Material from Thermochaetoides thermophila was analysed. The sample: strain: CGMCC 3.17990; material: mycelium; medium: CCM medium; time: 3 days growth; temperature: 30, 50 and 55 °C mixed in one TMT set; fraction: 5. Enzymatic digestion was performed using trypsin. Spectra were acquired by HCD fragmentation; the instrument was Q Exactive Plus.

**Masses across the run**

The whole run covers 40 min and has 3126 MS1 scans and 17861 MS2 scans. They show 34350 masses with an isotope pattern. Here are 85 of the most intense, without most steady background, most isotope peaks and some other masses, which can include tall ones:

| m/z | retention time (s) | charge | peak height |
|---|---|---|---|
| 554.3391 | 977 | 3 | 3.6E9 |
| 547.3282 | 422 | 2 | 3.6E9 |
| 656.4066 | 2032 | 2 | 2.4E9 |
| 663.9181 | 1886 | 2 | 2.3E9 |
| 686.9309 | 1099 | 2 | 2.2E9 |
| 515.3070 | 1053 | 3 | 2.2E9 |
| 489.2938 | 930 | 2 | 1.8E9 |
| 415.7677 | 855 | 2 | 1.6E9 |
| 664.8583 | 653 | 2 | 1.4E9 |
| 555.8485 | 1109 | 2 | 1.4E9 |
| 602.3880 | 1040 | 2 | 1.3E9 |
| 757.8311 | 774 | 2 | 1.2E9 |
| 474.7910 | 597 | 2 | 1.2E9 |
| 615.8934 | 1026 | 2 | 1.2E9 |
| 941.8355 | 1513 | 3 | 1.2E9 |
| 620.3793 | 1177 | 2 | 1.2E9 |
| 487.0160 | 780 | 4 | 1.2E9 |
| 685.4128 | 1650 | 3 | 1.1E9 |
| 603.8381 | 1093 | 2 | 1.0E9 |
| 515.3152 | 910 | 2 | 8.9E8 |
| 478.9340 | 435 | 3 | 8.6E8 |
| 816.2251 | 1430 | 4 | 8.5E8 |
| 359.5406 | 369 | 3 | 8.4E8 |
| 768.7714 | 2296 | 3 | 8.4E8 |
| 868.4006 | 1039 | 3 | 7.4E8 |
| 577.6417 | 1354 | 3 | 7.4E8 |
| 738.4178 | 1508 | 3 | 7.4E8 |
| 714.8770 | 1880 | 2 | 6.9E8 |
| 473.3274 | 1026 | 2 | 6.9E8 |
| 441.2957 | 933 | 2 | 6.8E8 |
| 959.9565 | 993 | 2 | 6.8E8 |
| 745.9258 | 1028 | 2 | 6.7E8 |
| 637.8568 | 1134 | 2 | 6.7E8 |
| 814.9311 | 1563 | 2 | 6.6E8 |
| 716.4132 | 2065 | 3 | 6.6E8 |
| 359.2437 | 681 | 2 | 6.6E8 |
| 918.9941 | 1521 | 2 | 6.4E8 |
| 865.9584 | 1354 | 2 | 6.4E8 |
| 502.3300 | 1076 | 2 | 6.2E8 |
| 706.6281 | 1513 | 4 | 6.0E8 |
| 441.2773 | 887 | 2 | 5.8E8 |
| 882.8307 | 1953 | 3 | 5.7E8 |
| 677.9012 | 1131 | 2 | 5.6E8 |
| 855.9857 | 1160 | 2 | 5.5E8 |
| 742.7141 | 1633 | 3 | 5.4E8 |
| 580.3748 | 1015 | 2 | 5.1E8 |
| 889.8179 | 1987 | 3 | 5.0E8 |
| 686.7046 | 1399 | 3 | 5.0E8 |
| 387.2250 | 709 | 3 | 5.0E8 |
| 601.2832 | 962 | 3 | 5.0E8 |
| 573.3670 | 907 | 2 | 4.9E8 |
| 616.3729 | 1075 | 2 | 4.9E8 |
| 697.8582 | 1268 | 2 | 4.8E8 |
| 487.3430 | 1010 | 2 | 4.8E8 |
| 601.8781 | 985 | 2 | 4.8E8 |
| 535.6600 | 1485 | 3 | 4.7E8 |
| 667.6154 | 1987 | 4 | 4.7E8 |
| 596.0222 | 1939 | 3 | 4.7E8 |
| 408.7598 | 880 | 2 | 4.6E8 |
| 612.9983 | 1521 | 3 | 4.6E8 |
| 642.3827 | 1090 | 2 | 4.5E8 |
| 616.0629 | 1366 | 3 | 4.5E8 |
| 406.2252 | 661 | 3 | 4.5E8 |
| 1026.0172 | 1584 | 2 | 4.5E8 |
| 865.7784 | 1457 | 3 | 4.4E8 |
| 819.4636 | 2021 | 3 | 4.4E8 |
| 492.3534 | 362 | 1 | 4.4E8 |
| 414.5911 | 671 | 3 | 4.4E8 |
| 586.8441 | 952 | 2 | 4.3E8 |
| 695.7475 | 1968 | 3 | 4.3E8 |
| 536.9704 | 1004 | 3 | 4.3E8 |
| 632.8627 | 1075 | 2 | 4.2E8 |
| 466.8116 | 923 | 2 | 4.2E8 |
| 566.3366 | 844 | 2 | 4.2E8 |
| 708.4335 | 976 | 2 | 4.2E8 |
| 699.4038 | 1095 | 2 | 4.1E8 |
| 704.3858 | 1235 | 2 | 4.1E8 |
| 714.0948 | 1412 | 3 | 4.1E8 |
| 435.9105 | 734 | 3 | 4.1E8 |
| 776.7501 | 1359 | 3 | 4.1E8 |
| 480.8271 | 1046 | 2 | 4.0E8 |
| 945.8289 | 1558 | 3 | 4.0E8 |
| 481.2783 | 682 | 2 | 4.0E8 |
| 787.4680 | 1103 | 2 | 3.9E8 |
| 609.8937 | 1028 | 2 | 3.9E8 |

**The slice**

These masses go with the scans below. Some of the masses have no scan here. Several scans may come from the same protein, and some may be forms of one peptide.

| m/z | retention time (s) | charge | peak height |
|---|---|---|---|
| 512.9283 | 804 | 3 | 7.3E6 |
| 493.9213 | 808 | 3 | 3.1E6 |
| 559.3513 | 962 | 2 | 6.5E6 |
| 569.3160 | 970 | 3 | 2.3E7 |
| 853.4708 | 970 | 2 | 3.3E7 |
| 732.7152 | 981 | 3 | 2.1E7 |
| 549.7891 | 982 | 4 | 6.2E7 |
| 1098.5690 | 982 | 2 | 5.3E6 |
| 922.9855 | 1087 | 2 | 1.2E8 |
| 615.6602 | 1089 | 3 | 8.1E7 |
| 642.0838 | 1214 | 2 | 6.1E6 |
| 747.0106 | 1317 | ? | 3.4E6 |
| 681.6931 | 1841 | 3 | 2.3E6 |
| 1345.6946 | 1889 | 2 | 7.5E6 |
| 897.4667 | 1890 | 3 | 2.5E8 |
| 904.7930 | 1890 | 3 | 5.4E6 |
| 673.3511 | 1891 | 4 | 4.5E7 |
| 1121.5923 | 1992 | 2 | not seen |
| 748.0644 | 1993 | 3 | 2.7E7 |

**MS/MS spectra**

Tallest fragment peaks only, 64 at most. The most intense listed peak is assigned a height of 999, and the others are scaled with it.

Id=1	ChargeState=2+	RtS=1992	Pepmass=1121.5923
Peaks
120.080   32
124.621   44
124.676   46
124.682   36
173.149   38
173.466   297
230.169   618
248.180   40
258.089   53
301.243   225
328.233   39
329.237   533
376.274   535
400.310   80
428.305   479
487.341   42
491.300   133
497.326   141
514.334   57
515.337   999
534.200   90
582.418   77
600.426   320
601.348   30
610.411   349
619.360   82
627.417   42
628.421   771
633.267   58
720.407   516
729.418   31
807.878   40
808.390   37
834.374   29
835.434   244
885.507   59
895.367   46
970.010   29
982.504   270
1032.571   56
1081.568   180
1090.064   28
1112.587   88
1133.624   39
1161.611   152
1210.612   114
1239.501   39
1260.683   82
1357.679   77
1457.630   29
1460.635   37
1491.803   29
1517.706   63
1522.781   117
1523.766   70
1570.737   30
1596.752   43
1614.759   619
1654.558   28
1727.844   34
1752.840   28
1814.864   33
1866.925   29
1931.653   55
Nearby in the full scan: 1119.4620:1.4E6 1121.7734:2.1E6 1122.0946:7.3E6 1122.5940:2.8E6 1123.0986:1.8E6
Assigned peaks: 376.274 [y1 +K(+229.16)]; 491.300 [y2 +D]; 619.360 [y3 +Q]; 720.407 [y4 +T]; 835.434 [y5 +D]; 982.504 [y6 +F]; 1081.568 [y7 +V]; 1210.612 [y8 +E]; 1357.679 [y9 +F]; 1517.706 [y10 +C(+57.02)]; 1614.759 [y11 +P]; 807.878 [y11^2]; 1727.844 [y12 +L]; 1814.864 [y13 +S]; 329.237 [b1 +(+229.16)-V]; 428.305 [b2 +V]; 515.337 [b3 +S]; 628.421 [b4 +L]; 885.507 [b6 +PC(+57.02)]; 1032.571 [b7 +F]; 1161.611 [b8 +E]; 1260.683 [b9 +V]; 1522.781 [b11 +FD]; 601.348 [y3-H2O]; 1596.752 [y11-H2O]; 497.326 [b3-H2O]; 610.411 [b4-H2O]; 301.243 [a1]; 400.310 [a2]; 487.341 [a3]; 600.426 [a4]; 1133.624 [a8]; 1112.587 [precursor-H2O^2]; 258.089 [internal PC(+57.02)]; 534.200 [internal PC(+57.02)FE]; 633.267 [internal PC(+57.02)FEV]; 120.080 [Imm-F]; 230.169 [tag ion]
Peptide matches: {"(+229.16)-VVSLPC(+57.02)FEVFDTQDK(+229.16)": "99%"}
From: Transketolase (CTHT_0066780, G0SGL7, Chaetomium thermophilum)

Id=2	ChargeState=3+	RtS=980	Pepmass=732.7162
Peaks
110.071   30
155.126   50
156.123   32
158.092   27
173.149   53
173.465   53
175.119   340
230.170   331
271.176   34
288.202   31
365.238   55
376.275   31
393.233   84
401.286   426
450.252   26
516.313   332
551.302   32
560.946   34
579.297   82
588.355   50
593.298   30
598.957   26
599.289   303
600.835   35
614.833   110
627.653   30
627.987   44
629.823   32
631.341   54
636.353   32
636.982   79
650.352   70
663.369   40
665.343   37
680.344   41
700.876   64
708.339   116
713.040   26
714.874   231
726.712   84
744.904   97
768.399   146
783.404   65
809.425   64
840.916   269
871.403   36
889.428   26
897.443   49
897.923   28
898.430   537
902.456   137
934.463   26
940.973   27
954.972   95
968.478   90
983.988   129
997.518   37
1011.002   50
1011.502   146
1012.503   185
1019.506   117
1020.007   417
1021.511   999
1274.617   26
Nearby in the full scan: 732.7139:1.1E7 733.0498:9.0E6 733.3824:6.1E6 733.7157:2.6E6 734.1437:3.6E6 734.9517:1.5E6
Assigned peaks: 175.119 [y1 +R]; 288.202 [y2 +L]; 401.286 [y3 +L]; 516.313 [y4 +D]; 631.341 [y5 +D]; 768.399 [y6 +H]; 897.443 [y7 +E]; 968.478 [y8 +A]; 663.369 [y9^2 +K(+229.16)]; 744.904 [y10^2 +Y]; 809.425 [y11^2 +E]; 902.456 [y13^2 +GE]; 393.233 [b1 +(+229.16)-Y]; 450.252 [b2 +G]; 579.297 [b3 +E]; 708.339 [b4 +E]; 871.403 [b5 +Y]; 614.833 [b6^2 +K(+229.16)]; 650.352 [b7^2 +A]; 714.874 [b8^2 +E]; 783.404 [b9^2 +H]; 840.916 [b10^2 +D]; 898.430 [b11^2 +D]; 954.972 [b12^2 +L]; 158.092 [y1-NH3]; 271.176 [y2-NH3]; 889.428 [b11-H2O^2]; 365.238 [a1]; 551.302 [a3]; 680.344 [a4]; 726.712 [precursor-H2O^3]; 110.071 [Imm-H]; 230.170 [tag ion]
Peptide matches: {"(+229.16)-YGEEYK(+229.16)AEHDDLLR": "99%"}
From: Transketolase (CTHT_0066780, G0SGL7, Chaetomium thermophilum)

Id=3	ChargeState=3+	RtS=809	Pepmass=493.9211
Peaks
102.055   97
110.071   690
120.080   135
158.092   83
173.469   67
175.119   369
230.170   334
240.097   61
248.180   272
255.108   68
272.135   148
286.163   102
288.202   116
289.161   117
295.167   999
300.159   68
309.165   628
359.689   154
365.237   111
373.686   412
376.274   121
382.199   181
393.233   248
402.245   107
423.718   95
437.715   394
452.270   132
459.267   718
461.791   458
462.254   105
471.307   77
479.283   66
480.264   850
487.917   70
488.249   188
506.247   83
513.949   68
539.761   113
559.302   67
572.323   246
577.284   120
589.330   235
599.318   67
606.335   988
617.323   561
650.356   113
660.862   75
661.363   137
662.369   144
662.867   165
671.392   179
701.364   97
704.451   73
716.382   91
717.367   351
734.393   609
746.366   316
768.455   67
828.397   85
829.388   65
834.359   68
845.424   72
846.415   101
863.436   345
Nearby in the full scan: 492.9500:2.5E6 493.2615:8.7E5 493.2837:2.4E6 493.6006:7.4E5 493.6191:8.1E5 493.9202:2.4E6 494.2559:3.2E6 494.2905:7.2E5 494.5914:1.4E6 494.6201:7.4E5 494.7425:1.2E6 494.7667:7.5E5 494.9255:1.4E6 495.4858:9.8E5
Assigned peaks: 175.119 [y1 +R]; 289.161 [y2 +N]; 402.245 [y3 +L]; 459.267 [y4 +G]; 606.335 [y5 +F]; 734.393 [y6 +Q]; 863.436 [y7 +E]; 393.233 [b1 +(+229.16)-Y]; 480.264 [b2 +S]; 617.323 [b3 +H]; 309.165 [b3^2]; 746.366 [b4 +E]; 373.686 [b4^2]; 437.715 [b5^2 +Q]; 539.761 [b7^2 +FG]; 158.092 [y1-NH3]; 272.135 [y2-NH3]; 717.367 [y6-NH3]; 845.424 [y7-H2O]; 846.415 [y7-NH3]; 462.254 [b2-H2O]; 599.318 [b3-H2O]; 300.159 [b3-H2O^2]; 365.237 [a1]; 452.270 [a2]; 589.330 [a3]; 487.917 [precursor-H2O^3]; 488.249 [precursor-NH3^3]; 102.055 [Imm-E]; 110.071 [Imm-H]; 120.080 [Imm-F]; 230.170 [tag ion]
Peptide matches: {"(+229.16)-YSHEQFGLNR": "99%"}
From: Transketolase (CTHT_0066780, G0SGL7, Chaetomium thermophilum)

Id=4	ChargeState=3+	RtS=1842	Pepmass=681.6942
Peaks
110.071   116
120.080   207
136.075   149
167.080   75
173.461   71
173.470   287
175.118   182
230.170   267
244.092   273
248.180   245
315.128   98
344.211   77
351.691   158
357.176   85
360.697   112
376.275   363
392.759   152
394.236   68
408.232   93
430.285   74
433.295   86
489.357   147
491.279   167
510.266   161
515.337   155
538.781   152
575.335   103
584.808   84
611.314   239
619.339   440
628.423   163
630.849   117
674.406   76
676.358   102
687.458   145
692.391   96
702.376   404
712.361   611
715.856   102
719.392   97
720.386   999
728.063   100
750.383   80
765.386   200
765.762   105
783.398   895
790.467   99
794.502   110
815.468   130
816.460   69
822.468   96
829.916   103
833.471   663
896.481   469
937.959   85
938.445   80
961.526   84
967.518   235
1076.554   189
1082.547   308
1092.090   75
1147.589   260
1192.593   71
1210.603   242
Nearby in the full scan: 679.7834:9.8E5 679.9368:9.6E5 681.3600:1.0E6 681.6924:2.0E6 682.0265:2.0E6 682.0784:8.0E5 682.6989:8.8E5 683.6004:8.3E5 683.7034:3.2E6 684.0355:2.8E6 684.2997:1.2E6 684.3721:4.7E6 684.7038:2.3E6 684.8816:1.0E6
Assigned peaks: 175.118 [y1 +R]; 510.266 [y4 +YTA]; 611.314 [y5 +T]; 712.361 [y6 +T]; 783.398 [y7 +A]; 896.481 [y8 +L]; 967.518 [y9 +A]; 1082.547 [y10 +D]; 1210.603 [y11 +Q]; 344.211 [b1 +(+229.16)-N]; 491.279 [b2 +F]; 619.339 [b3 +Q]; 720.386 [b4 +T]; 833.471 [b5 +I]; 961.526 [b6 +Q]; 1076.554 [b7 +D]; 1147.589 [b8 +A]; 765.386 [y7-H2O]; 1192.593 [y11-H2O]; 702.376 [b4-H2O]; 692.391 [a4]; 244.092 [internal QD]; 315.128 [internal QDA]; 357.176 [internal IQD]; 120.080 [Imm-F]; 136.075 [Imm-Y]; 230.170 [tag ion]
Peptide matches: {"(+229.16)-NFQTIQDALATTYTAR": "99%"}
From: cysteine--tRNA ligase (CTHT_0064250, G0SEM2, Chaetomium thermophilum)

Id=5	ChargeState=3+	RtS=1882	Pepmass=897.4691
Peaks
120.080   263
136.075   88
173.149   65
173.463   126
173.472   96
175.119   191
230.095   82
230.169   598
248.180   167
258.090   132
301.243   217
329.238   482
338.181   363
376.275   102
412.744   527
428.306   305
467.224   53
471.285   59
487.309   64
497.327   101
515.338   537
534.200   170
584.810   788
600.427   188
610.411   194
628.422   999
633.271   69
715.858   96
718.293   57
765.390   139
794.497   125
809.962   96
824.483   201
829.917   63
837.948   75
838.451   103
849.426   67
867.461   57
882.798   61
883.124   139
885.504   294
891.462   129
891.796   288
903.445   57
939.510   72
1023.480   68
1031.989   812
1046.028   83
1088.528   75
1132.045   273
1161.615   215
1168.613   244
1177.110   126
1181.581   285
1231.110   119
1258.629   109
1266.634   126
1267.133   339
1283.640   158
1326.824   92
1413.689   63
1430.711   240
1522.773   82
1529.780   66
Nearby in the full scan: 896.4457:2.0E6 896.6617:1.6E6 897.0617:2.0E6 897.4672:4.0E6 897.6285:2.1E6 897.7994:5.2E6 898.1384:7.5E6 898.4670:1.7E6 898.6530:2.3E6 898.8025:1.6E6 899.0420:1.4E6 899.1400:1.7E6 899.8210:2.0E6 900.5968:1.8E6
Relative to scan 1, this peptide measures about 448.22 Da heavier. Shared peaks include scan 1's b1, b2, b3, b4, b6, b8 and b11. Moved by the same mass: that scan's y1 to 824.483 (y4 here), y2 to 939.510 (y5 here), y4 to 1168.613 (y7 here), y5 to 1283.640 (y8 here), y6 to 1430.711 (y9 here).
Assigned peaks: 175.119 [y1 +R]; 338.181 [y2 +Y]; 467.224 [y3 +E]; 824.483 [y4 +K(+229.16)]; 412.744 [y4^2]; 939.510 [y5 +D]; 1168.613 [y7 +TQ]; 584.810 [y7^2]; 1283.640 [y8 +D]; 1430.711 [y9 +F]; 715.858 [y9^2]; 1529.780 [y10 +V]; 765.390 [y10^2]; 829.917 [y11^2 +E]; 903.445 [y12^2 +F]; 1031.989 [y14^2 +PC(+57.02)]; 1088.528 [y15^2 +L]; 1132.045 [y16^2 +S]; 1181.581 [y17^2 +V]; 329.238 [b1 +(+229.16)-V]; 428.306 [b2 +V]; 515.338 [b3 +S]; 628.422 [b4 +L]; 885.504 [b6 +PC(+57.02)]; 1161.615 [b8 +FE]; 1522.773 [b11 +VFD]; 1177.110 [b16^2]; 1258.629 [b17^2 +Y]; 1413.689 [y9-NH3]; 1023.480 [y14-NH3^2]; 497.327 [b3-H2O]; 610.411 [b4-H2O]; 301.243 [a1]; 600.427 [a4]; 891.462 [precursor-H2O^3]; 891.796 [precursor-NH3^3]; 230.095 [internal PC(+57.02)-CO]; 258.090 [internal PC(+57.02)]; 487.309 [internal K(+229.16)E]; 534.200 [internal PC(+57.02)FE]; 633.271 [internal PC(+57.02)FEV]; 120.080 [Imm-F]; 136.075 [Imm-Y]; 230.169 [tag ion]
Peptide matches: {"(+229.16)-VVSLPC(+57.02)FEVFDTQDK(+229.16)EYR": "99%"}
From: Transketolase (CTHT_0066780, G0SGL7, Chaetomium thermophilum)

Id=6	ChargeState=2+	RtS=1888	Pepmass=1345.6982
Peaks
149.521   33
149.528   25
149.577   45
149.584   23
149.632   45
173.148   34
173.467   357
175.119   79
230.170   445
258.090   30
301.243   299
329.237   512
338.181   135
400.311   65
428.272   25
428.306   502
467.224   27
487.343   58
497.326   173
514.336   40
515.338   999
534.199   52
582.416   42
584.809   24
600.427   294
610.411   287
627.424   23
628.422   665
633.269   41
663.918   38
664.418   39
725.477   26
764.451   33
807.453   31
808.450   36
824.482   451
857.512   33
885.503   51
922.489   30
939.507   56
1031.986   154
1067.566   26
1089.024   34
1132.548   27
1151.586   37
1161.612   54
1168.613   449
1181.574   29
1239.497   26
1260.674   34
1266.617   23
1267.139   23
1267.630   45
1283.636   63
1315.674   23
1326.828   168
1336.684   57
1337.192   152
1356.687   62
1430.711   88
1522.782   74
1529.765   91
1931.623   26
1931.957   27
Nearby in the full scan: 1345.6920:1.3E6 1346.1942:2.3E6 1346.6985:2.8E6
Same neutral mass as scan 5, in a different charge state and at about the same time. Recurring here: that scan's y4, y5, y7, y8, y9, y10, y14^2 and y17^2.
Assigned peaks: 175.119 [y1 +R]; 338.181 [y2 +Y]; 467.224 [y3 +E]; 824.482 [y4 +K(+229.16)]; 939.507 [y5 +D]; 1067.566 [y6 +Q]; 1168.613 [y7 +T]; 1283.636 [y8 +D]; 1430.711 [y9 +F]; 1529.765 [y10 +V]; 1031.986 [y14^2]; 1181.574 [y17^2 +VSL]; 329.237 [b1 +(+229.16)-V]; 428.306 [b2 +V]; 515.338 [b3 +S]; 628.422 [b4 +L]; 725.477 [b5 +P]; 885.503 [b6 +C(+57.02)]; 1161.612 [b8 +FE]; 1260.674 [b9 +V]; 1522.782 [b11 +FD]; 807.453 [y4-NH3]; 922.489 [y5-NH3]; 1151.586 [y7-NH3]; 1266.617 [y8-NH3]; 497.326 [b3-H2O]; 610.411 [b4-H2O]; 301.243 [a1]; 400.311 [a2]; 487.343 [a3]; 600.427 [a4]; 857.512 [a6]; 1336.684 [precursor-H2O^2]; 1337.192 [precursor-NH3^2]; 258.090 [internal PC(+57.02)]; 534.199 [internal PC(+57.02)FE]; 633.269 [internal PC(+57.02)FEV]; 230.170 [tag ion]
Peptide matches: {"(+229.16)-VVSLPC(+57.02)FEVFDTQDK(+229.16)EYR": "99%"}
From: Transketolase (CTHT_0066780, G0SGL7, Chaetomium thermophilum)

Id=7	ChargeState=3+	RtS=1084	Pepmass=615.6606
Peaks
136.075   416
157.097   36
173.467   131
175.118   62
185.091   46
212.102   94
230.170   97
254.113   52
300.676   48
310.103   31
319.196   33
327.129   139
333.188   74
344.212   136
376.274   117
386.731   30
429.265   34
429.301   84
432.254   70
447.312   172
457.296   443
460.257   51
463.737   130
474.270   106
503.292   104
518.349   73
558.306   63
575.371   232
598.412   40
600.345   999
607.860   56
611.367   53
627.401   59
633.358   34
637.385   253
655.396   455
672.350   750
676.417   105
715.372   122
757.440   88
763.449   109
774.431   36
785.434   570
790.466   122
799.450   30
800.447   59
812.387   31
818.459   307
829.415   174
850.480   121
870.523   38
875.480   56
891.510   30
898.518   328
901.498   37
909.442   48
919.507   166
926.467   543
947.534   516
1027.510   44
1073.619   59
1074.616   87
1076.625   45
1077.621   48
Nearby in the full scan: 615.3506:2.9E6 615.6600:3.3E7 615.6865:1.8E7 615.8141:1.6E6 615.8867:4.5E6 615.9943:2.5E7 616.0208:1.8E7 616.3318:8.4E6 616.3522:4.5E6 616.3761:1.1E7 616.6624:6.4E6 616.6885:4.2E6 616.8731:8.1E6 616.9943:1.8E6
Assigned peaks: 175.118 [y1 +R]; 333.188 [y3 +AS]; 432.254 [y4 +V]; 503.292 [y5 +A]; 600.345 [y6 +P]; 300.676 [y6^2]; 715.372 [y7 +D]; 829.415 [y8 +N]; 926.467 [y9 +P]; 463.737 [y9^2]; 1027.510 [y10 +T]; 344.212 [b1 +(+229.16)-N]; 457.296 [b2 +L]; 655.396 [b4 +PT]; 818.459 [b5 +Y]; 919.507 [b6 +T]; 812.387 [y8-NH3]; 909.442 [y9-NH3]; 637.385 [b4-H2O]; 800.447 [b5-H2O]; 901.498 [b6-H2O]; 429.301 [a2]; 627.401 [a4]; 790.466 [a5]; 891.510 [a6]; 212.102 [internal PN]; 327.129 [internal PND]; 136.075 [Imm-Y]; 230.170 [tag ion]
Peptide matches: {"(+229.16)-NLPTYTPNDPAVASR": "99%"}
From: Transketolase (CTHT_0066780, G0SGL7, Chaetomium thermophilum)

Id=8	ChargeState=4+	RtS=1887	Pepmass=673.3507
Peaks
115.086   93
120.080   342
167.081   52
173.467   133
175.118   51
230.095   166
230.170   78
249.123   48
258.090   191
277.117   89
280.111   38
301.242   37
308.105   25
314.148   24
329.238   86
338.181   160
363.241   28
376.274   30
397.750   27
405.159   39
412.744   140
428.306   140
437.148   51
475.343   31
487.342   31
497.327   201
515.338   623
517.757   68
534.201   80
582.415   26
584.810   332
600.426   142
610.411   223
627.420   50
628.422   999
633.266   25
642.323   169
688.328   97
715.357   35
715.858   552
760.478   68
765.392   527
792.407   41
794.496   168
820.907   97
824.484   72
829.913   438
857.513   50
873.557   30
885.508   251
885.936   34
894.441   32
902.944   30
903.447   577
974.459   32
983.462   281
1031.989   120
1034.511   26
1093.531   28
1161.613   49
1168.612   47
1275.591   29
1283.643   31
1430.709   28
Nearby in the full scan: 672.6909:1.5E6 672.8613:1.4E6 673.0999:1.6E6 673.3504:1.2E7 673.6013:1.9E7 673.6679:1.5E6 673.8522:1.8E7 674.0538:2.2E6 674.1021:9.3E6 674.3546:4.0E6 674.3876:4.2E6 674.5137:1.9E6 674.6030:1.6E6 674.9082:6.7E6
The same neutral mass as scan 6, in a different charge state and at about the same time. The peaks in common include scan 6's b8, y1, y2, y4, y7, y8, y9 and y14^2.
Assigned peaks: 175.118 [y1 +R]; 338.181 [y2 +Y]; 824.484 [y4 +K(+229.16)E]; 412.744 [y4^2]; 1168.612 [y7 +TQD]; 584.810 [y7^2]; 1283.643 [y8 +D]; 642.323 [y8^2]; 1430.709 [y9 +F]; 715.858 [y9^2]; 765.392 [y10^2 +V]; 829.913 [y11^2 +E]; 903.447 [y12^2 +F]; 983.462 [y13^2 +C(+57.02)]; 1031.989 [y14^2 +P]; 688.328 [y14^3]; 329.238 [b1 +(+229.16)-V]; 428.306 [b2 +V]; 515.338 [b3 +S]; 628.422 [b4 +L]; 885.508 [b6 +PC(+57.02)]; 1161.613 [b8 +FE]; 820.907 [y11-H2O^2]; 894.441 [y12-H2O^2]; 974.459 [y13-H2O^2]; 497.327 [b3-H2O]; 610.411 [b4-H2O]; 301.242 [a1]; 487.342 [a3]; 600.426 [a4]; 857.513 [a6]; 230.095 [internal PC(+57.02)-CO]; 249.123 [internal FE-CO]; 258.090 [internal PC(+57.02)]; 277.117 [internal FE]; 280.111 [internal C(+57.02)F-CO]; 308.105 [internal C(+57.02)F]; 405.159 [internal PC(+57.02)F]; 437.148 [internal C(+57.02)FE]; 534.201 [internal PC(+57.02)FE]; 633.266 [internal PC(+57.02)FEV]; 120.080 [Imm-F]; 230.170 [tag ion]
Peptide matches: {"(+229.16)-VVSLPC(+57.02)FEVFDTQDK(+229.16)EYR": "99%"}
From: Transketolase (CTHT_0066780, G0SGL7, Chaetomium thermophilum)
Probably co-isolated: (+229.16)-AYEQANQLLGDIVK(+229.16)/3 at m/z 674.05, with 376.274 [y1]; 475.343 [y2]; 760.478 [y5]; 792.407 [b5]; 873.557 [y6]; 1034.511 [b7]

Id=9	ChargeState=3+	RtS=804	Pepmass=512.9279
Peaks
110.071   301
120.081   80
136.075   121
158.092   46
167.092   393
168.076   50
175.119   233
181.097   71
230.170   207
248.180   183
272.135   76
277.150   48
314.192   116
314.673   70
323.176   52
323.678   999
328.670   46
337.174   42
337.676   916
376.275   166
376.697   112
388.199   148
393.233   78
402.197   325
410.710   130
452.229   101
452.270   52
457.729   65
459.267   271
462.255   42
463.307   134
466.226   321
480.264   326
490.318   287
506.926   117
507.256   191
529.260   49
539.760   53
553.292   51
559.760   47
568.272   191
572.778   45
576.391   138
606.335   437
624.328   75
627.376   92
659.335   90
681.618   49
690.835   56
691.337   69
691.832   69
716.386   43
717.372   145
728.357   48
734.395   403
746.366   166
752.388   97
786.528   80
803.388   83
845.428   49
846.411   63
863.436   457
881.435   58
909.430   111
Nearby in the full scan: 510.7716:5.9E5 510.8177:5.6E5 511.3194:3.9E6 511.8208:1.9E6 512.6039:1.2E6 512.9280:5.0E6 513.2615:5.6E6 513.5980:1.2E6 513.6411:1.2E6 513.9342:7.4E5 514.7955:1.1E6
Against scan 3, the neutral mass is about 57.02 Da heavier. Shared peaks include that scan's b1, b2, y1, y4, y5, y6 and y7. Moved by the same mass, divided by the ion's charge: scan 3's b3^2 to 337.676, b4 to 803.388, b4^2 to 402.197, b5^2 to 466.226, b7^2 to 568.272.
Assigned peaks: 175.119 [y1 +R]; 459.267 [y4 +GLN]; 606.335 [y5 +F]; 734.395 [y6 +Q]; 863.436 [y7 +E]; 529.260 [y8^2 +H(+57.02)]; 572.778 [y9^2 +S]; 393.233 [b1 +(+229.16)-Y]; 480.264 [b2 +S]; 337.676 [b3^2 +H(+57.02)]; 803.388 [b4 +E]; 402.197 [b4^2]; 466.226 [b5^2 +Q]; 539.760 [b6^2 +F]; 568.272 [b7^2 +G]; 158.092 [y1-NH3]; 272.135 [y2-NH3]; 717.372 [y6-NH3]; 845.428 [y7-H2O]; 846.411 [y7-NH3]; 462.255 [b2-H2O]; 328.670 [b3-H2O^2]; 559.760 [b7-NH3^2]; 452.270 [a2]; 506.926 [precursor-H2O^3]; 507.256 [precursor-NH3^3]; 110.071 [Imm-H]; 120.081 [Imm-F]; 136.075 [Imm-Y]; 230.170 [tag ion]
Peptide matches: {"(+229.16)-YSH(+57.02)EQFGLNR": "90%"}
From: Transketolase (CTHT_0066780, G0SGL7, Chaetomium thermophilum)

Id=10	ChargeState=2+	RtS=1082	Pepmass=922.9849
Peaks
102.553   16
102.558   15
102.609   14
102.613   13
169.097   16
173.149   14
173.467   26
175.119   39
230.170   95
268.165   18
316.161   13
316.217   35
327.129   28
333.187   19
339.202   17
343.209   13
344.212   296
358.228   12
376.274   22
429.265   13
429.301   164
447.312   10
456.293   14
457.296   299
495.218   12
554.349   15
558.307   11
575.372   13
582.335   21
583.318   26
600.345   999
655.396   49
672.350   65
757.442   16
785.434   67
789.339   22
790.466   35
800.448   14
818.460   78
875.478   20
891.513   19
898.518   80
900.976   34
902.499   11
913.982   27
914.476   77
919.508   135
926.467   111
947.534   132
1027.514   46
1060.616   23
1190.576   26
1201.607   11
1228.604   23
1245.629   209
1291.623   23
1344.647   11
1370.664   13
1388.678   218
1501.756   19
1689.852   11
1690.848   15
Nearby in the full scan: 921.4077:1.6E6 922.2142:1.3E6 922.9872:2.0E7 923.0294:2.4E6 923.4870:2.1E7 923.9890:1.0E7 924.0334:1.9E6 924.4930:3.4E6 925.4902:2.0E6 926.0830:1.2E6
The same neutral mass as scan 7, in a different charge state and at about the same time. The peaks in common include that scan's b4, b5, b6, y1, y3, y6, y9 and y10.
Assigned peaks: 175.119 [y1 +R]; 333.187 [y3 +AS]; 600.345 [y6 +PAV]; 926.467 [y9 +PND]; 1027.514 [y10 +T]; 1190.576 [y11 +Y]; 1291.623 [y12 +T]; 1388.678 [y13 +P]; 1501.756 [y14 +L]; 344.212 [b1 +(+229.16)-N]; 457.296 [b2 +L]; 554.349 [b3 +P]; 655.396 [b4 +T]; 818.460 [b5 +Y]; 919.508 [b6 +T]; 1245.629 [b9 +PND]; 316.161 [y3-NH3]; 582.335 [y6-H2O]; 583.318 [y6-NH3]; 1370.664 [y13-H2O]; 800.448 [b5-H2O]; 1228.604 [b9-NH3]; 316.217 [a1]; 429.301 [a2]; 790.466 [a5]; 891.513 [a6]; 913.982 [precursor-H2O^2]; 914.476 [precursor-NH3^2]; 169.097 [internal PA]; 268.165 [internal PAV]; 327.129 [internal PND]; 339.202 [internal PAVA]; 495.218 [internal PNDPA]; 230.170 [tag ion]
Peptide matches: {"(+229.16)-NLPTYTPNDPAVASR": "99%"}
From: Transketolase (CTHT_0066780, G0SGL7, Chaetomium thermophilum)

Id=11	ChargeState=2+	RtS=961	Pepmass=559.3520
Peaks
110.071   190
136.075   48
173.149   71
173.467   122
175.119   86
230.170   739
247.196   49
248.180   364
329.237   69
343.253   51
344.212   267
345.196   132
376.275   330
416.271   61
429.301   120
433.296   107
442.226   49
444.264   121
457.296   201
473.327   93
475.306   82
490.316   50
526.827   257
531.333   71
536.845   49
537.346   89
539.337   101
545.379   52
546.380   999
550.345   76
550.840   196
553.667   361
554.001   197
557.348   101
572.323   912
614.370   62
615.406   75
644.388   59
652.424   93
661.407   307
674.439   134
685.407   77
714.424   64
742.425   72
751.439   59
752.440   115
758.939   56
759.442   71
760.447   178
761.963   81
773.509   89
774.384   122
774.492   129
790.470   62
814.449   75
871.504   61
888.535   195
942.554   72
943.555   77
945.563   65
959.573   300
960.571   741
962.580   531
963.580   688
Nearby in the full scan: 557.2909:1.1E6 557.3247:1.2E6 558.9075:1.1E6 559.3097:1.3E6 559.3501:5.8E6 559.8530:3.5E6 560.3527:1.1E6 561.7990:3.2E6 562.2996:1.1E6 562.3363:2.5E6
Assigned peaks: 376.275 [y1 +K(+229.16)]; 433.296 [y2 +G]; 674.439 [y5 +LGA]; 773.509 [y6 +V]; 345.196 [b1 +(+229.16)-D]; 444.264 [b2 +V]; 557.348 [b3 +L]; 614.370 [b4 +G]; 685.407 [b5 +A]; 742.425 [b6 +G]; 539.337 [b3-H2O]; 416.271 [a2]; 550.345 [precursor-H2O^2]; 550.840 [precursor-NH3^2]; 230.170 [tag ion]
Peptide matches: {"(+229.16)-DVLGAGK(+229.16)": "80%", "something else": "20%"}
From: Dipeptidase (CTHT_0029230, G0S835, Chaetomium thermophilum), if the peptide is right

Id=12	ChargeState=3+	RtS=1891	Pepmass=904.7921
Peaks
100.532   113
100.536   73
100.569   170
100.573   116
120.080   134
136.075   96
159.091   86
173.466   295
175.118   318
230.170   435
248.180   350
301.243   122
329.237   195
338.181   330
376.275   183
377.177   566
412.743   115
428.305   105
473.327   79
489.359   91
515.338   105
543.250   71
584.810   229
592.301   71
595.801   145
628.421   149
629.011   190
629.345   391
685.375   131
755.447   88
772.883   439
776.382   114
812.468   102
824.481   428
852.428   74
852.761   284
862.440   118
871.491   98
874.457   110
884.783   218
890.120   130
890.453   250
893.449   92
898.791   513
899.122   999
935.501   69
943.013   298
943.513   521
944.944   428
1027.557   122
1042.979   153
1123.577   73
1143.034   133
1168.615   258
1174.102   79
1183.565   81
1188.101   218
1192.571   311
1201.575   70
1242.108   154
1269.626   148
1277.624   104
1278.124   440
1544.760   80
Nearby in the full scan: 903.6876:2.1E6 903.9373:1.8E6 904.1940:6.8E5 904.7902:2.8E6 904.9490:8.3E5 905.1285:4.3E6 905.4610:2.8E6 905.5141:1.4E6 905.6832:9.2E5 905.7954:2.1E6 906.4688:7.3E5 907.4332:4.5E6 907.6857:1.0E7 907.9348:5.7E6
Compared with scan 5, the neutral mass is about 21.97 Da heavier. The peaks in common include scan 5's b3, b4, y1, y2, y4, y4^2, y7 and y7^2. Shifted by that mass, divided by the ion's charge: that scan's b11 to 1544.760, b16^2 to 1188.101, b17^2 to 1269.626, y14^2 to 1042.979, y16^2 to 1143.034.
Assigned peaks: 175.118 [y1 +R]; 338.181 [y2 +Y]; 824.481 [y4 +K(+229.16)E]; 412.743 [y4^2]; 1168.615 [y7 +TQD]; 584.810 [y7^2]; 1042.979 [y14^2]; 1143.034 [y16^2 +SL]; 1192.571 [y17^2 +V]; 329.237 [b1 +(+229.16)-V]; 428.305 [b2 +V]; 515.338 [b3 +S]; 628.421 [b4 +L]; 1544.760 [b11]; 1123.577 [b15^2]; 1188.101 [b16^2 +E]; 1269.626 [b17^2 +Y]; 1183.565 [y17-H2O^2]; 301.243 [a1]; 898.791 [precursor-H2O^3]; 899.122 [precursor-NH3^3]; 120.080 [Imm-F]; 136.075 [Imm-Y]; 230.170 [tag ion]
Peptide matches: {"(+229.16)-VVSLPC(+57.02)FEVFDTQDK(+229.16)EYR + a sodium ion in place of a proton (+21.982 Da) (site open)": "90%"}
From: Transketolase (CTHT_0066780, G0SGL7, Chaetomium thermophilum)

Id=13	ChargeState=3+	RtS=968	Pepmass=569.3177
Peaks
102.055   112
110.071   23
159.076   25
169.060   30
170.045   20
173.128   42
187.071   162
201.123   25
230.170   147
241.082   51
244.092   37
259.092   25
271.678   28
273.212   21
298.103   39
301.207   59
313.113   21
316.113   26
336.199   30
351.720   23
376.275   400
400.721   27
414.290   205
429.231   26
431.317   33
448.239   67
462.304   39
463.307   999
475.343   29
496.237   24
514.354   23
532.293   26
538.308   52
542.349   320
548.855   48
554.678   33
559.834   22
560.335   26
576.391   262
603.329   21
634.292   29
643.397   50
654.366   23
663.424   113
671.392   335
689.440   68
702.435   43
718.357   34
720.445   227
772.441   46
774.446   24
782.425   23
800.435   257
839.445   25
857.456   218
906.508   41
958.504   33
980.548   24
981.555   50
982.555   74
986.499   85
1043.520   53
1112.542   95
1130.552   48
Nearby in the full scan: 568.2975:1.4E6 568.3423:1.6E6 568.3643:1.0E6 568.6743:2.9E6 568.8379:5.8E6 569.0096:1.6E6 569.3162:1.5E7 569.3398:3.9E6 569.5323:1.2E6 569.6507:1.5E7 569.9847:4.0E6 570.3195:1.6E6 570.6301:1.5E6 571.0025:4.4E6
Assigned peaks: 376.275 [y1 +K(+229.16)]; 463.307 [y2 +S]; 576.391 [y3 +L]; 663.424 [y4 +S]; 720.445 [y5 +G]; 906.508 [y7 +GE]; 301.207 [b1 +(+229.16)-A]; 414.290 [b2 +L]; 542.349 [b3 +Q]; 671.392 [b4 +E]; 800.435 [b5 +E]; 857.456 [b6 +G]; 986.499 [b7 +E]; 1043.520 [b8 +G]; 1130.552 [b9 +S]; 702.435 [y5-H2O]; 351.720 [y5-H2O^2]; 654.366 [b4-NH3]; 782.425 [b5-H2O]; 839.445 [b6-H2O]; 1112.542 [b9-H2O]; 273.212 [a1]; 514.354 [a3]; 643.397 [a4]; 772.441 [a5]; 958.504 [a7]; 159.076 [internal EG-CO]; 169.060 [internal EG-H2O]; 173.128 [internal SL-CO]; 187.071 [internal EG]; 201.123 [internal SL]; 241.082 [internal EE-H2O]; 244.092 [internal GEG]; 259.092 [internal EE]; 298.103 [internal EEG-H2O]; 316.113 [internal EEG]; 102.055 [Imm-E]; 230.170 [tag ion]
Peptide matches: {"(+229.16)-ALQEEGEGSLSK(+229.16)": "99%"}
From: cysteine--tRNA ligase (CTHT_0064250, G0SEM2, Chaetomium thermophilum)

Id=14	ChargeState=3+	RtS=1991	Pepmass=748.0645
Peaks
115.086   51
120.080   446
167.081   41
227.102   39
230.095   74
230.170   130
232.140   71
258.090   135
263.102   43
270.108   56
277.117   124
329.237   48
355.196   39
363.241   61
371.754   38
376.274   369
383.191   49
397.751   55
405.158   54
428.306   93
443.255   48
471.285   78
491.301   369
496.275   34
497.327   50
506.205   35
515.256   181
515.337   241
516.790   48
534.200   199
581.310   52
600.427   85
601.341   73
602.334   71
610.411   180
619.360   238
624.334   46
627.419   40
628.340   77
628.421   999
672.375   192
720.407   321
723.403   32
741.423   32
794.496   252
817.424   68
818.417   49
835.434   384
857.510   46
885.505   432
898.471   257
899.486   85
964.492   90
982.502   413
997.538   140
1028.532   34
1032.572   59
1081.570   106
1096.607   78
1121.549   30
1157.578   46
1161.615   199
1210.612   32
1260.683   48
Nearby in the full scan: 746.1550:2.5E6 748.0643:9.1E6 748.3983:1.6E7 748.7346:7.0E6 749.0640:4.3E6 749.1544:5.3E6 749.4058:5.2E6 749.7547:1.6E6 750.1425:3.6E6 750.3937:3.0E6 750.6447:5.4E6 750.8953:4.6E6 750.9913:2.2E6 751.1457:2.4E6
Same neutral mass as scan 1, at another charge and at about the same time. Shared peaks include scan 1's y1, y2, y3, y4, y5, y6, y7 and y8.
Assigned peaks: 376.274 [y1 +K(+229.16)]; 491.301 [y2 +D]; 619.360 [y3 +Q]; 720.407 [y4 +T]; 835.434 [y5 +D]; 982.502 [y6 +F]; 1081.570 [y7 +V]; 1210.612 [y8 +E]; 329.237 [b1 +(+229.16)-V]; 428.306 [b2 +V]; 515.337 [b3 +S]; 628.421 [b4 +L]; 885.505 [b6 +PC(+57.02)]; 1032.572 [b7 +F]; 1161.615 [b8 +E]; 1260.683 [b9 +V]; 602.334 [y3-NH3]; 817.424 [y5-H2O]; 964.492 [y6-H2O]; 497.327 [b3-H2O]; 610.411 [b4-H2O]; 600.427 [a4]; 857.510 [a6]; 230.095 [internal PC(+57.02)-CO]; 258.090 [internal PC(+57.02)]; 263.102 [internal FD]; 277.117 [internal FE]; 405.158 [internal PC(+57.02)F]; 534.200 [internal PC(+57.02)FE]; 120.080 [Imm-F]; 230.170 [tag ion]
Peptide matches: {"(+229.16)-VVSLPC(+57.02)FEVFDTQDK(+229.16)": "99%"}
From: Transketolase (CTHT_0066780, G0SGL7, Chaetomium thermophilum)

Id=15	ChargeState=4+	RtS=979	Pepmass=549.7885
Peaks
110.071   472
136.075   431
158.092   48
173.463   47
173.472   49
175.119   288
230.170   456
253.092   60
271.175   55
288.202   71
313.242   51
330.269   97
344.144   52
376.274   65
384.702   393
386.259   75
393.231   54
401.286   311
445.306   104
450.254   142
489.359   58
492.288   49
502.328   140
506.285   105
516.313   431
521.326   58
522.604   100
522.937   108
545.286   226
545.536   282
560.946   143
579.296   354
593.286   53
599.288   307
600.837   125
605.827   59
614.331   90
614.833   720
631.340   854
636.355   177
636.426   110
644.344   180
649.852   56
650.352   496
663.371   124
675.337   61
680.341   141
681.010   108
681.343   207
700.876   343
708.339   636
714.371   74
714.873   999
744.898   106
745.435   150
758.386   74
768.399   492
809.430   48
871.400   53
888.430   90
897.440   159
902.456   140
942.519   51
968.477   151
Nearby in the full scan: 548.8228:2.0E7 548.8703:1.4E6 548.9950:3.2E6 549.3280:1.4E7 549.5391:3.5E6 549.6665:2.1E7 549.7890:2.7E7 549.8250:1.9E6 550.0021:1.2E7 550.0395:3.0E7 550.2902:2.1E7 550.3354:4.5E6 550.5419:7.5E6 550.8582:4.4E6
Same neutral mass as scan 2, at another charge and at about the same time. Shared peaks include that scan's y5, y6, y7, y8, y9^2, y10^2, y11^2 and y13^2.
Assigned peaks: 175.119 [y1 +R]; 288.202 [y2 +L]; 401.286 [y3 +L]; 516.313 [y4 +D]; 631.340 [y5 +D]; 768.399 [y6 +H]; 384.702 [y6^2]; 897.440 [y7 +E]; 968.477 [y8 +A]; 663.371 [y9^2 +K(+229.16)]; 744.898 [y10^2 +Y]; 809.430 [y11^2 +E]; 902.456 [y13^2 +GE]; 393.231 [b1 +(+229.16)-Y]; 450.254 [b2 +G]; 579.296 [b3 +E]; 708.339 [b4 +E]; 871.400 [b5 +Y]; 614.833 [b6^2 +K(+229.16)]; 650.352 [b7^2 +A]; 714.873 [b8^2 +E]; 522.604 [b9^3 +H]; 560.946 [b10^3 +D]; 599.288 [b11^3 +D]; 158.092 [y1-NH3]; 271.175 [y2-NH3]; 605.827 [b6-H2O^2]; 680.341 [a4]; 545.286 [precursor-H2O^4]; 545.536 [precursor-NH3^4]; 253.092 [internal HD]; 344.144 [internal DDL]; 521.326 [internal YK(+229.16)]; 110.071 [Imm-H]; 136.075 [Imm-Y]; 230.170 [tag ion]; 522.937 [b9^3 isotope]
Peptide matches: {"(+229.16)-YGEEYK(+229.16)AEHDDLLR": "99%"}
From: Transketolase (CTHT_0066780, G0SGL7, Chaetomium thermophilum)

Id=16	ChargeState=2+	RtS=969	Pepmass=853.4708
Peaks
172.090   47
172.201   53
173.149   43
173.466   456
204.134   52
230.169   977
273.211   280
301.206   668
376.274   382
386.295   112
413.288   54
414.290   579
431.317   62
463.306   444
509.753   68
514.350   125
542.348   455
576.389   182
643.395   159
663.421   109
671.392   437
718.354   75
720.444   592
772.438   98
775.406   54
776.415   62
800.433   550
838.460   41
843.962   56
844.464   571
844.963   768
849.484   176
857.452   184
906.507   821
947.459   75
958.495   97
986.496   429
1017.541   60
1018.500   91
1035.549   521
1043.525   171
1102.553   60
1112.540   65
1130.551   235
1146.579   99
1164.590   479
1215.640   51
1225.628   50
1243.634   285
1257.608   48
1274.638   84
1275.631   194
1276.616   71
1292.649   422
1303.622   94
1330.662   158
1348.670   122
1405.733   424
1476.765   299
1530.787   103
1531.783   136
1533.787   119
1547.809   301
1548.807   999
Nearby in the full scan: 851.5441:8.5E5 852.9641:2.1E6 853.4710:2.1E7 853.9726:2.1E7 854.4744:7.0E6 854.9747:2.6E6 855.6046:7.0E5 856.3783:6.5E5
The same neutral mass as scan 13, in a different charge state and at about the same time. Shared peaks include that scan's b8, b9, y1, y2, y3, y4, y5 and y7.
Assigned peaks: 376.274 [y1 +K(+229.16)]; 463.306 [y2 +S]; 576.389 [y3 +L]; 663.421 [y4 +S]; 720.444 [y5 +G]; 849.484 [y6 +E]; 906.507 [y7 +G]; 1035.549 [y8 +E]; 1164.590 [y9 +E]; 1292.649 [y10 +Q]; 1405.733 [y11 +L]; 301.206 [b1 +(+229.16)-A]; 414.290 [b2 +L]; 542.348 [b3 +Q]; 671.392 [b4 +E]; 800.433 [b5 +E]; 857.452 [b6 +G]; 986.496 [b7 +E]; 1043.525 [b8 +G]; 1130.551 [b9 +S]; 1243.634 [b10 +L]; 1330.662 [b11 +S]; 1017.541 [y8-H2O]; 1146.579 [y9-H2O]; 1274.638 [y10-H2O]; 1275.631 [y10-NH3]; 1112.540 [b9-H2O]; 1225.628 [b10-H2O]; 273.211 [a1]; 386.295 [a2]; 514.350 [a3]; 643.395 [a4]; 772.438 [a5]; 958.495 [a7]; 1102.553 [a9]; 1215.640 [a10]; 844.464 [precursor-H2O^2]; 844.963 [precursor-NH3^2]; 230.169 [tag ion]
Peptide matches: {"(+229.16)-ALQEEGEGSLSK(+229.16)": "99%"}
From: cysteine--tRNA ligase (CTHT_0064250, G0SEM2, Chaetomium thermophilum)

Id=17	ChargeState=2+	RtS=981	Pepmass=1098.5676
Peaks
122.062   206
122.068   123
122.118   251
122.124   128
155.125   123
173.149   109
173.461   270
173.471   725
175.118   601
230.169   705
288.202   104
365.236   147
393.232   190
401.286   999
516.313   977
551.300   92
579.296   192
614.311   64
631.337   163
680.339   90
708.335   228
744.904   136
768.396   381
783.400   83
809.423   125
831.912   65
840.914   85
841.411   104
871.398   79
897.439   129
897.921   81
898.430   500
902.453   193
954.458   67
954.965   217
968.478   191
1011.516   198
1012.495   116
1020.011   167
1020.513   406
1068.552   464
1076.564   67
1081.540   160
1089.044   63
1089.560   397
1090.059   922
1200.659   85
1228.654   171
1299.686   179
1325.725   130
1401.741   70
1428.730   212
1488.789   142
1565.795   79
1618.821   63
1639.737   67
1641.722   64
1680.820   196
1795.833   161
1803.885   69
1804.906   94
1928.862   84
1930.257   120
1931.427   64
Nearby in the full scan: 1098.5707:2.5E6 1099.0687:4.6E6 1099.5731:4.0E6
Same neutral mass as scan 15, in a different charge state and at about the same time. The peaks in common include scan 15's y4, y5, y6, y7, y8, y10^2, y11^2 and y13^2.
Assigned peaks: 175.118 [y1 +R]; 288.202 [y2 +L]; 401.286 [y3 +L]; 516.313 [y4 +D]; 631.337 [y5 +D]; 768.396 [y6 +H]; 897.439 [y7 +E]; 968.478 [y8 +A]; 1325.725 [y9 +K(+229.16)]; 1488.789 [y10 +Y]; 744.904 [y10^2]; 809.423 [y11^2 +E]; 1803.885 [y13 +GE]; 902.453 [y13^2]; 393.232 [b1 +(+229.16)-Y]; 579.296 [b3 +GE]; 708.335 [b4 +E]; 871.398 [b5 +Y]; 1228.654 [b6 +K(+229.16)]; 1299.686 [b7 +A]; 1428.730 [b8 +E]; 1565.795 [b9 +H]; 783.400 [b9^2]; 1680.820 [b10 +D]; 840.914 [b10^2]; 1795.833 [b11 +D]; 898.430 [b11^2]; 954.965 [b12^2 +L]; 1011.516 [b13^2 +L]; 614.311 [y5-NH3]; 831.912 [b10-H2O^2]; 365.236 [a1]; 551.300 [a3]; 680.339 [a4]; 1200.659 [a6]; 1089.560 [precursor-H2O^2]; 1090.059 [precursor-NH3^2]; 230.169 [tag ion]; 841.411 [b10^2 isotope]
Peptide matches: {"(+229.16)-YGEEYK(+229.16)AEHDDLLR": "99%"}
From: Transketolase (CTHT_0066780, G0SGL7, Chaetomium thermophilum)

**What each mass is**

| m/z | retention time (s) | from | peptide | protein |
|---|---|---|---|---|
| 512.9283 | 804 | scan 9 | (+229.16)-YSH(+57.02)EQFGLNR | Transketolase (G0SGL7) |
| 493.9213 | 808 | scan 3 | (+229.16)-YSHEQFGLNR | Transketolase (G0SGL7) |
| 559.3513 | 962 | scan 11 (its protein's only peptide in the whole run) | (+229.16)-DVLGAGK(+229.16) (uncertain) | Dipeptidase (G0S835), if the peptide is right (rests on one peptide) |
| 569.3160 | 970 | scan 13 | (+229.16)-ALQEEGEGSLSK(+229.16) | cysteine--tRNA ligase (G0SEM2) |
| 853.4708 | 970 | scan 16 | (+229.16)-ALQEEGEGSLSK(+229.16) | cysteine--tRNA ligase (G0SEM2) |
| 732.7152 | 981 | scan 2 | (+229.16)-YGEEYK(+229.16)AEHDDLLR | Transketolase (G0SGL7) |
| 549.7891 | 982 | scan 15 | (+229.16)-YGEEYK(+229.16)AEHDDLLR | Transketolase (G0SGL7) |
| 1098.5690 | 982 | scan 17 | (+229.16)-YGEEYK(+229.16)AEHDDLLR | Transketolase (G0SGL7) |
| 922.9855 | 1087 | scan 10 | (+229.16)-NLPTYTPNDPAVASR | Transketolase (G0SGL7) |
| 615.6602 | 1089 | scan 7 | (+229.16)-NLPTYTPNDPAVASR | Transketolase (G0SGL7) |
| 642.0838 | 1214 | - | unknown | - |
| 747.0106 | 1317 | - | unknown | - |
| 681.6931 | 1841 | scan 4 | (+229.16)-NFQTIQDALATTYTAR | cysteine--tRNA ligase (G0SEM2) |
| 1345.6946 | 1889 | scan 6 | (+229.16)-VVSLPC(+57.02)FEVFDTQDK(+229.16)EYR | Transketolase (G0SGL7) |
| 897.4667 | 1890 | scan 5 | (+229.16)-VVSLPC(+57.02)FEVFDTQDK(+229.16)EYR | Transketolase (G0SGL7) |
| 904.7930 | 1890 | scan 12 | (+229.16)-VVSLPC(+57.02)FEVFDTQDK(+229.16)EYR, carrying a sodium ion in place of a proton (+21.982 Da) at an undetermined site | Transketolase (G0SGL7) |
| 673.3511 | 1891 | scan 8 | (+229.16)-VVSLPC(+57.02)FEVFDTQDK(+229.16)EYR | Transketolase (G0SGL7) |
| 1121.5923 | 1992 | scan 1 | (+229.16)-VVSLPC(+57.02)FEVFDTQDK(+229.16) | Transketolase (G0SGL7) |
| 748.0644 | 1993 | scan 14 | (+229.16)-VVSLPC(+57.02)FEVFDTQDK(+229.16) | Transketolase (G0SGL7) |

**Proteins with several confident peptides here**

- Scans 1, 2, 3, 5, 6, 7, 8, 9, 10, 12, 14, 15 and 17: 5 peptides of Transketolase (CTHT_0066780, G0SGL7, Chaetomium thermophilum). These scans cover residues 319-332, 345-359, 585-602 and 626-635 of its 686 residues.
- Scans 4, 13 and 16: 2 peptides of cysteine--tRNA ligase (CTHT_0064250, G0SEM2, Chaetomium thermophilum). These scans cover residues 395-406 and 515-530 of its 907 residues.